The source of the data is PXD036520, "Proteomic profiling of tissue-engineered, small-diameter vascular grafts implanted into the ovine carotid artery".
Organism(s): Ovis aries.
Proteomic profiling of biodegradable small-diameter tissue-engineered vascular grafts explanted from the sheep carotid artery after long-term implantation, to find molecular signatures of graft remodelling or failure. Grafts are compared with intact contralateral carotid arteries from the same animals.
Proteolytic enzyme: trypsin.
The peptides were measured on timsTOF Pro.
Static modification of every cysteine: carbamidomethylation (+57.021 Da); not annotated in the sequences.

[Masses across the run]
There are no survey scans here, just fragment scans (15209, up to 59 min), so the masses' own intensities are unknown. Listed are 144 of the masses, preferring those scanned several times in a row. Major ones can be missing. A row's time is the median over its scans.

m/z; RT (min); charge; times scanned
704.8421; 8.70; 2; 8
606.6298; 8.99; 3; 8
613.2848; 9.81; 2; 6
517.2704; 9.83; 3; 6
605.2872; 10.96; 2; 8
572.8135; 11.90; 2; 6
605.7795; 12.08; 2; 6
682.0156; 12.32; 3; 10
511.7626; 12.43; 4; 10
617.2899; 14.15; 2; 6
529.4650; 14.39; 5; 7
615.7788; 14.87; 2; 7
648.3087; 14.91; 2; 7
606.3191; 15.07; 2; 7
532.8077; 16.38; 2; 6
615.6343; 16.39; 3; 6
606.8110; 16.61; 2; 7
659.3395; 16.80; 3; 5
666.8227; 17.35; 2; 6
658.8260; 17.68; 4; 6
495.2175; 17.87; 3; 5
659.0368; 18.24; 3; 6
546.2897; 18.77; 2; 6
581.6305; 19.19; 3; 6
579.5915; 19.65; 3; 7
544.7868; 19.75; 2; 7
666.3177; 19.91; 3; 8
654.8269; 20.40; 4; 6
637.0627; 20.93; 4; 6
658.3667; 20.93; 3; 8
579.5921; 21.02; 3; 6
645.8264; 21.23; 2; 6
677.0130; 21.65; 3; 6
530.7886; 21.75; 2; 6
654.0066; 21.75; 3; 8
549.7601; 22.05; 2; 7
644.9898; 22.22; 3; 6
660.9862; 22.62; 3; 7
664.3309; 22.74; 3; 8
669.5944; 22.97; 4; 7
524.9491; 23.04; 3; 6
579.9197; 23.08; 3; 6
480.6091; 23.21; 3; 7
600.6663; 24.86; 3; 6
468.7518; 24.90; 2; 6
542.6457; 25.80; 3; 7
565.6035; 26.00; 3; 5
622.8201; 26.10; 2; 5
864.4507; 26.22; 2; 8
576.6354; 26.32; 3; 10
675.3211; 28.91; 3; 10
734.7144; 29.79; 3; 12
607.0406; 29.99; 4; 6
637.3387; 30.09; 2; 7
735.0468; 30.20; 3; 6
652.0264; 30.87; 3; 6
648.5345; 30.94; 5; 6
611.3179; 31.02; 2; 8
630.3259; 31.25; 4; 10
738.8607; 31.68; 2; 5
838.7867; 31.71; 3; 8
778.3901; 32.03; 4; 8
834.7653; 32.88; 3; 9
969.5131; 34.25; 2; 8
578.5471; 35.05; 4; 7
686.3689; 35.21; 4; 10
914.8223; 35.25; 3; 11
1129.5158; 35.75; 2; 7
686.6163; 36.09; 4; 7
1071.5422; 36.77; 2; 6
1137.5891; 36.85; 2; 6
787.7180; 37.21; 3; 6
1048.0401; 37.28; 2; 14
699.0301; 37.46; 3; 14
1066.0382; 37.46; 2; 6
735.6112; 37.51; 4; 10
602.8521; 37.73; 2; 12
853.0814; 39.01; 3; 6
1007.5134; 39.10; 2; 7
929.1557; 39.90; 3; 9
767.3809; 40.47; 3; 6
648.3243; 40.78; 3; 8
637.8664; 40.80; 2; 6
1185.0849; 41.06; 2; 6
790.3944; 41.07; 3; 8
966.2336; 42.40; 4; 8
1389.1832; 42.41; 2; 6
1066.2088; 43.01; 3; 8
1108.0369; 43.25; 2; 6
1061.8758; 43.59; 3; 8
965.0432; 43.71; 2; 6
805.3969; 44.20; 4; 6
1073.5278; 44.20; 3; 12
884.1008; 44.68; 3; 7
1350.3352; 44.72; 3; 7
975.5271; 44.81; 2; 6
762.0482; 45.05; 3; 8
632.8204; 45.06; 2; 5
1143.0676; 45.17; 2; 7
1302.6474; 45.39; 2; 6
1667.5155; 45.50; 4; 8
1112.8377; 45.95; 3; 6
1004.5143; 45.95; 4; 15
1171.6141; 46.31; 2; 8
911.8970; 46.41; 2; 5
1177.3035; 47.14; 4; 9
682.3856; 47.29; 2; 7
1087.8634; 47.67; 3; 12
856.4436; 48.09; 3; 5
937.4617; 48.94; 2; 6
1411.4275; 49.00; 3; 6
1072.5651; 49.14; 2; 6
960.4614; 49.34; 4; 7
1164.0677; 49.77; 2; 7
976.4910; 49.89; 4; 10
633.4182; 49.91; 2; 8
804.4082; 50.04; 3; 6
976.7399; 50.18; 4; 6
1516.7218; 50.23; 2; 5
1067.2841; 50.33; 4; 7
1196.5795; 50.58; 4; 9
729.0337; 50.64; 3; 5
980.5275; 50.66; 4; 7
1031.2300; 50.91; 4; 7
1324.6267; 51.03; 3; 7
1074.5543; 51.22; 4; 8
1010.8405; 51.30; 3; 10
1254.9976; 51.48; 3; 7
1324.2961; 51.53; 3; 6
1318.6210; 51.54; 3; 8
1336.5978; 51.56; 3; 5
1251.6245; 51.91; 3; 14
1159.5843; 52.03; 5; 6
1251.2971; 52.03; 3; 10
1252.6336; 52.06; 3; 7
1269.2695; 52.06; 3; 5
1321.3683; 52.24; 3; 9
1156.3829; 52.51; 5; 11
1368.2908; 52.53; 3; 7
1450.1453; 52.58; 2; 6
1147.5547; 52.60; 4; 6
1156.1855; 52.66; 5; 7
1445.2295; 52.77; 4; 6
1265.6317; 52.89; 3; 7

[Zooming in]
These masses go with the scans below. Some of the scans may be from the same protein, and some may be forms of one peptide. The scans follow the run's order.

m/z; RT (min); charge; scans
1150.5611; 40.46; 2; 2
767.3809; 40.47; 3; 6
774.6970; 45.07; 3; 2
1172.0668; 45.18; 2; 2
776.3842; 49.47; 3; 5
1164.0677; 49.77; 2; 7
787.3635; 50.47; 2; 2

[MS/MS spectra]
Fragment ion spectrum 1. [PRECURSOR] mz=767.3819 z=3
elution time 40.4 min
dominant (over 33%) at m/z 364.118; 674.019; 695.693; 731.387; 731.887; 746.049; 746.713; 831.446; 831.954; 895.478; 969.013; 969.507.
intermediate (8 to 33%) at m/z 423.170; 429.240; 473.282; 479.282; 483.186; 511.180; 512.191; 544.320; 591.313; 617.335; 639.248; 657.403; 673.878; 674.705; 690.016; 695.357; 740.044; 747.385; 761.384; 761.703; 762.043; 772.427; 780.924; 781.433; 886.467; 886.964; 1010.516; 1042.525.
Peptide: TDM[+15.9949]FQTVDLFEGKDLAAVQR (confidence 99%)
Source protein: Transgelin (JEQ12_005955, A0A6P3EA80)
Identified fragments:
895.478 → y(16)^2+
969.507 → y(17)^2+ isotope
831.954 → y(15)^2+ isotope
969.013 → y(17)^2+
695.693 → y(18)^3+ isotope
831.446 → y(15)^2+
731.887 → y(13)^2+ isotope
731.387 → y(13)^2+
746.049 → p-CH4SO^3+
364.118 → b(3)
762.043 → p-NH3^3+ isotope
673.878 → y(12)^2+
886.964 → y(16)-NH3^2+
657.403 → y(6)
695.357 → y(18)^3+
479.282 → y(9)^2+
1042.525 → y(18)^2+
511.180 → b(4)
617.335 → y(11)^2+
544.320 → y(5)
780.924 → y(14)^2+
473.282 → y(4)
772.427 → y(7)
761.703 → p-NH3^3+
423.170 → int(M[+15.9949]FQ)
886.467 → y(16)-H2O^2+
639.248 → b(5)
761.384 → p-H2O^3+

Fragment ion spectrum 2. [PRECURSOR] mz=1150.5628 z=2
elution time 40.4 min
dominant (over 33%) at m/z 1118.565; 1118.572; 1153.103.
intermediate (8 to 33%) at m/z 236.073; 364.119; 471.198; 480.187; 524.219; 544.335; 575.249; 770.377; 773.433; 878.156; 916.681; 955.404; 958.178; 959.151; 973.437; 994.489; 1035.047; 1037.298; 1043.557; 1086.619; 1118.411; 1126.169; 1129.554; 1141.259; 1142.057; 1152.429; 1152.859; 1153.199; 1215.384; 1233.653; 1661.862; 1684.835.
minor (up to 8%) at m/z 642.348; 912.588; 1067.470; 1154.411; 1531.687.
Peptide: TDM[+15.9949]FQTVDLFEGKDLAAVQR (confidence 60%)
Source protein: Transgelin (JEQ12_005955, A0A6P3EA80), if the peptide is right
Identified fragments:
1118.565 → p-CH4SO^2+
1233.653 → y(11)
1142.057 → p-NH3^2+
575.249 → b(5)-CH4SO
1661.862 → y(15)
364.119 → b(3)
1067.470 → b(9)

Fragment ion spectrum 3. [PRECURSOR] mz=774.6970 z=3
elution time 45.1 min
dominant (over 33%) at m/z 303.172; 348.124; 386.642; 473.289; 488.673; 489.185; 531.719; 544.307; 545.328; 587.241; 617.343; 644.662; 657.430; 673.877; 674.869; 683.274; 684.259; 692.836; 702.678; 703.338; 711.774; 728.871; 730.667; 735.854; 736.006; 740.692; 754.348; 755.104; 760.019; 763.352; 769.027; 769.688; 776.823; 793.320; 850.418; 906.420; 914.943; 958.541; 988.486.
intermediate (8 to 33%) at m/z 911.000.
Peptide: TDMFQTVDLFEGKDLAAVQR plus a calcium ion in place of two protons (+37.947 Da), site not determined (confidence 40%)
Source protein: Transgelin (JEQ12_005955, A0A6P3EA80), if the peptide is right
Identified fragments:
769.027 → p-NH3^3+
617.343 → y(11)^2+
348.124 → b(3)
850.418 → y(15)^2+
673.877 → y(12)^2+
702.678 → y(18)^3+
303.172 → y(2)
473.289 → y(4)

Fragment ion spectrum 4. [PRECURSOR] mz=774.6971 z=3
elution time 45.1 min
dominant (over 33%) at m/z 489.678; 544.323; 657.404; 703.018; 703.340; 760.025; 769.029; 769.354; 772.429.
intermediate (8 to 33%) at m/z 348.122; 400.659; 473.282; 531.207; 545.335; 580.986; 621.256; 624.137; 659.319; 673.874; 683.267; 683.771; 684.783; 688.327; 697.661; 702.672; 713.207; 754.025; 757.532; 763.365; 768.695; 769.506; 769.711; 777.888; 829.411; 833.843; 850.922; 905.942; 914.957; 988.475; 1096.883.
Peptide: TDMFQTVDLFEGKDLAAVQR plus a calcium ion in place of two protons (+37.947 Da), site not determined (confidence 40%)
Source protein: Transgelin (JEQ12_005955, A0A6P3EA80), if the peptide is right
Identified fragments:
544.323 → y(5)
657.404 → y(6)
772.429 → y(7)
702.672 → y(18)^3+
905.942 → y(16)-NH3^2+
768.695 → p-H2O^3+
473.282 → y(4)
673.874 → y(12)^2+
348.122 → b(3)

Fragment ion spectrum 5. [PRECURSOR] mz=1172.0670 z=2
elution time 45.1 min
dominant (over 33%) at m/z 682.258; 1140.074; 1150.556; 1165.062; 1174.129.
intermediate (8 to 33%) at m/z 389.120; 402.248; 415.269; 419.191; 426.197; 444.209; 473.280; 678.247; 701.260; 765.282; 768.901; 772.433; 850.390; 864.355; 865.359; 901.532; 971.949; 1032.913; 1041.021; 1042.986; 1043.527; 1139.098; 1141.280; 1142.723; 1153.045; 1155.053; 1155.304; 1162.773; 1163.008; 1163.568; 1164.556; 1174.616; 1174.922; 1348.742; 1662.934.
Peptide: [+43.0058]-TDM[+15.9949]FQTVDLFEGKDLAAVQR (confidence 40%)
Source protein: Transgelin (JEQ12_005955, A0A6P3EA80), if the peptide is right
Identified fragments:
1140.074 → p-CH4SO^2+
682.258 → b(5)
772.433 → y(7)
1163.568 → p-NH3^2+
402.248 → y(3)
389.120 → b(3)-H2O
864.355 → b(7)-H2O
473.280 → y(4)
765.282 → b(6)-H2O

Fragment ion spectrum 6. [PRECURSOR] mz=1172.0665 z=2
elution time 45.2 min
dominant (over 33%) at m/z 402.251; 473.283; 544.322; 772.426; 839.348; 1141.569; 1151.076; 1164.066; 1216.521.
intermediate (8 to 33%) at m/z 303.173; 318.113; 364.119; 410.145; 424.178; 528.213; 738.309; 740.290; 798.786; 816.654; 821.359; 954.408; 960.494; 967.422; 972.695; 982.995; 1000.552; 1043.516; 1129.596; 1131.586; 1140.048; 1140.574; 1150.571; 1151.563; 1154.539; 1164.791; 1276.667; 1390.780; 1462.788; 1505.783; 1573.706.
Against scan 1, the neutral mass is about 42.99 Da heavier. Recurring here: that scan's b(3), y(4), y(5) and y(7).
Peptide: TDM[+15.9949]FQTVDLFEGK[+43.0058]DLAAVQR (confidence 90%)
Source protein: Transgelin (JEQ12_005955, A0A6P3EA80)
Identified fragments:
402.251 → y(3)
772.426 → y(7)
544.322 → y(5)
473.283 → y(4)
839.348 → b(7)
1276.667 → y(11)
1129.596 → y(10)
303.173 → y(2)
821.359 → b(7)-H2O
1000.552 → y(9)
364.119 → b(3)
740.290 → b(6)

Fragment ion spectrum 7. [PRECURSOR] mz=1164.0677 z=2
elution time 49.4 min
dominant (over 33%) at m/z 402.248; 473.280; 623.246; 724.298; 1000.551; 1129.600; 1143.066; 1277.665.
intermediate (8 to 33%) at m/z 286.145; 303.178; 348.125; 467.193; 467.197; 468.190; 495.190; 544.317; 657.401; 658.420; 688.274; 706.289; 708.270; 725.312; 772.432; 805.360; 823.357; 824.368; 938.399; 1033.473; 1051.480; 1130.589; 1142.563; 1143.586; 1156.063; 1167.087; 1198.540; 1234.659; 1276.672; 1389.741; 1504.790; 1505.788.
Compared with scan 6, the neutral mass is about 16.00 Da lighter. Recurring here: that scan's y(2), y(3), y(4), y(5), y(7), y(9), y(10) and y(11). Shifted by that mass: scan 6's b(3) to 348.125, b(6) to 724.298, b(7) to 823.357.
Peptide: TDMFQTVDLFEGK[+43.0058]DLAAVQR (confidence 90%)
Source protein: Transgelin (JEQ12_005955, A0A6P3EA80)
Identified fragments:
473.280 → y(4)
402.248 → y(3)
1129.600 → y(10)
724.298 → b(6)
1000.551 → y(9)
623.246 → b(5)
1276.672 → y(11)
657.401 → y(6)
1389.741 → y(12)
1505.788 → y(13) isotope
805.360 → b(7)-H2O
1504.790 → y(13)
772.432 → y(7)
544.317 → y(5)
303.178 → y(2)
938.399 → b(8)
706.289 → b(6)-H2O
495.190 → b(4)
1033.473 → b(9)-H2O
348.125 → b(3)
467.197 → a(4)
823.357 → b(7)
1198.540 → b(10)
1051.480 → b(9)

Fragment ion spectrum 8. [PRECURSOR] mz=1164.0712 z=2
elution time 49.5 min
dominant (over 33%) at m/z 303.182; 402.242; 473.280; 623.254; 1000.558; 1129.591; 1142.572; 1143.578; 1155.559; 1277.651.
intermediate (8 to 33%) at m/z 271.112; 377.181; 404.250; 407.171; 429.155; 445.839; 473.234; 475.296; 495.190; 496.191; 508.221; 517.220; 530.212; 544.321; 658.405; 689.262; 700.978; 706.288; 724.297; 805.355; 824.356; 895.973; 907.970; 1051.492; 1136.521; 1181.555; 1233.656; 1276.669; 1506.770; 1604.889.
The same precursor as scan 7 and at about the same time. The peaks in common include scan 7's b(9), y(2), y(3), y(4), y(5), y(9), y(10) and y(11).
Peptide: TDMFQTVDLFEGK[+43.0058]DLAAVQR (confidence 85%)
Source protein: Transgelin (JEQ12_005955, A0A6P3EA80)
Identified fragments:
473.280 → y(4)
402.242 → y(3)
1000.558 → y(9)
1129.591 → y(10)
303.182 → y(2)
623.254 → b(5)
1155.559 → p-NH3^2+
1276.669 → y(11)
1051.492 → b(9)
805.355 → b(7)-H2O
544.321 → y(5)
706.288 → b(6)-H2O
377.181 → int(FQT)
495.190 → b(4)
508.221 → int(MFQT)
724.297 → b(6)
907.970 → y(16)-H2O^2+

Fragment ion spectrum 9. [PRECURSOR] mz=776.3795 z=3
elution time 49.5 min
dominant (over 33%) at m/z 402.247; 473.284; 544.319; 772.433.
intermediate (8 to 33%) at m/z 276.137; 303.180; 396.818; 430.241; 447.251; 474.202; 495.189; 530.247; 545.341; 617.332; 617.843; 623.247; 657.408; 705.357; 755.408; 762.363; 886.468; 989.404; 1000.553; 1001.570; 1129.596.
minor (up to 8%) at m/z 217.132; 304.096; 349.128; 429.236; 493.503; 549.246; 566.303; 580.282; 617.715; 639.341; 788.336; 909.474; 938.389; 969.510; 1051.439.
Same neutral mass as scan 7, in a different charge state and at about the same time. Shared peaks include that scan's y(2), y(3), y(4), y(5), y(6), y(7), y(9) and y(10).
Peptide: TDMFQTVDLFEGK[+43.0058]DLAAVQR (confidence 90%)
Source protein: Transgelin (JEQ12_005955, A0A6P3EA80)
Identified fragments:
473.284 → y(4)
544.319 → y(5)
402.247 → y(3)
772.433 → y(7)
1000.553 → y(9)
623.247 → b(5)
303.180 → y(2)
657.408 → y(6)
1129.596 → y(10)
495.189 → b(4)
755.408 → y(7)-NH3
429.236 → int(TVDL)
938.389 → b(8)

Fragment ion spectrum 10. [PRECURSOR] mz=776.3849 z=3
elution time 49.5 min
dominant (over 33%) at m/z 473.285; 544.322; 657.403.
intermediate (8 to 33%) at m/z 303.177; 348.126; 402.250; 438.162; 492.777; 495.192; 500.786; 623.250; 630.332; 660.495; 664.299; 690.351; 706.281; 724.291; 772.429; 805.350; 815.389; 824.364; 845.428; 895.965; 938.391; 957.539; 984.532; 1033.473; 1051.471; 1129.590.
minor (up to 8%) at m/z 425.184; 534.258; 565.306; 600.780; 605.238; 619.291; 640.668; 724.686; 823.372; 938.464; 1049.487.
The same neutral mass as scan 8, in a different charge state and at about the same time. Recurring here: that scan's b(5), b(6), b(9), y(2), y(3), y(4), y(5) and y(10).
Peptide: TDMFQTVDLFEGK[+43.0058]DLAAVQR (confidence 90%)
Source protein: Transgelin (JEQ12_005955, A0A6P3EA80)
Identified fragments:
544.322 → y(5)
473.285 → y(4)
657.403 → y(6)
303.177 → y(2)
772.429 → y(7)
623.250 → b(5)
402.250 → y(3)
805.350 → b(7)-H2O
495.192 → b(4)
500.786 → y(9)^2+
938.391 → b(8)
348.126 → b(3)
630.332 → y(11)-NH3^2+
724.291 → b(6)
706.281 → b(6)-H2O
1051.471 → b(9)
1033.473 → b(9)-H2O
1129.590 → y(10)
565.306 → y(10)^2+
605.238 → b(5)-H2O
823.372 → b(7)

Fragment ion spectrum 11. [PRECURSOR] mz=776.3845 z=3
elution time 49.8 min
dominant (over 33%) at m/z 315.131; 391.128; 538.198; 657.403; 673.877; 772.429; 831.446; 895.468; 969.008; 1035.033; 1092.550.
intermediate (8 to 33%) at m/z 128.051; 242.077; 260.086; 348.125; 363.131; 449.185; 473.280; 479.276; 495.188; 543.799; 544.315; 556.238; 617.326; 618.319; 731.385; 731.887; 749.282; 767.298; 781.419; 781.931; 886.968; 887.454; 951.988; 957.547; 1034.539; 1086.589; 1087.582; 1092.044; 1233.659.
The same precursor as scan 10 and at about the same time. A modification may sit on another residue here, which would move the fragments between the two sites. Shared peaks include scan 10's y(4), y(5), y(6) and y(7).
Peptide: [+43.0058]-TDMFQTVDLFEGKDLAAVQR (confidence 90%)
Source protein: Transgelin (JEQ12_005955, A0A6P3EA80)
Identified fragments:
969.008 → y(17)^2+
831.446 → y(15)^2+
895.468 → y(16)^2+
391.128 → b(3)
1092.550 → y(19)^2+ isotope
538.198 → b(4)
657.403 → y(6)
1035.033 → y(18)^2+ isotope
772.429 → y(7)
673.877 → y(12)^2+
479.276 → y(9)^2+
242.077 → b(2)-H2O
544.315 → y(5)
731.887 → y(13)^2+ isotope
260.086 → b(2)
886.968 → y(16)-NH3^2+
1034.539 → y(18)^2+
731.385 → y(13)^2+
473.280 → y(4)
543.799 → y(10)^2+
1086.589 → y(10)
957.547 → y(9)
1092.044 → y(19)^2+
1233.659 → y(11)
617.326 → y(11)^2+
749.282 → b(6)-H2O
363.131 → a(3)
767.298 → b(6)

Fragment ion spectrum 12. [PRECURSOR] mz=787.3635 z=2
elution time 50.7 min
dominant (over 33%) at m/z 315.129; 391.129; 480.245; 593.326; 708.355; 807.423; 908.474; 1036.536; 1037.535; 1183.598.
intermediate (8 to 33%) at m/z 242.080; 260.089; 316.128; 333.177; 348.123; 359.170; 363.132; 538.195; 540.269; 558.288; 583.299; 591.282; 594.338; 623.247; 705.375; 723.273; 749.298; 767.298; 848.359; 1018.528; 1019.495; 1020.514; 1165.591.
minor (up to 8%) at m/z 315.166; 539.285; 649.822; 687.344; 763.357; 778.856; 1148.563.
Relative to scan 11, this peptide measures about 753.42 Da lighter. The peaks in common include scan 11's b(2), b(3), b(4) and b(6). Shifted by that mass: scan 11's y(10) to 333.177 (y(3) here), y(11) to 480.245 (y(4) here).
Peptide: [+43.0058]-TDMFQTVDLFEGK (confidence 90%)
Source protein: Transgelin (JEQ12_005955, A0A6P3EA80)
Identified fragments:
391.129 → b(3)
908.474 → y(8)
708.355 → y(6)
480.245 → y(4)
807.423 → y(7)
1183.598 → y(10)
1037.535 → y(9) isotope
593.326 → y(5)
1036.536 → y(9)
363.132 → a(3)
538.195 → b(4)
242.080 → b(2)-H2O
1019.495 → y(9)-NH3
333.177 → y(3)
749.298 → b(6)-H2O
1018.528 → y(9)-H2O
767.298 → b(6)
260.089 → b(2)
848.359 → b(7)-H2O
1165.591 → y(10)-H2O
583.299 → y(10)-H2O^2+
778.856 → p-NH3^2+
315.166 → y(3)-H2O

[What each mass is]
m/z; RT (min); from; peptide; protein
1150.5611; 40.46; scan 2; TDM[+15.9949]FQTVDLFEGKDLAAVQR (uncertain); Transgelin (A0A6P3EA80), if the peptide is right
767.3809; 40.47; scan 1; TDM[+15.9949]FQTVDLFEGKDLAAVQR; Transgelin (A0A6P3EA80)
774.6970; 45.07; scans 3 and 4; TDMFQTVDLFEGKDLAAVQR plus a calcium ion in place of two protons (+37.947 Da), site not determined (only a guess); Transgelin (A0A6P3EA80), if the peptide is right
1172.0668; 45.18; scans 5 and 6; TDM[+15.9949]FQTVDLFEGK[+43.0058]DLAAVQR; Transgelin (A0A6P3EA80)
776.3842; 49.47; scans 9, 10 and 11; TDMFQTVDLFEGK[+43.0058]DLAAVQR; Transgelin (A0A6P3EA80)
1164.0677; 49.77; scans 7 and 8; TDMFQTVDLFEGK[+43.0058]DLAAVQR; Transgelin (A0A6P3EA80)
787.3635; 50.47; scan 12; [+43.0058]-TDMFQTVDLFEGK; Transgelin (A0A6P3EA80)

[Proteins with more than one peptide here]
- Scans 1, 6, 7, 8, 9, 10, 11 and 12: 2 peptides of Transgelin (JEQ12_005955, A0A6P3EA80). These scans cover residues 109-128 of its 201 residues. Scans 2, 3, 4 and 5 may belong here too.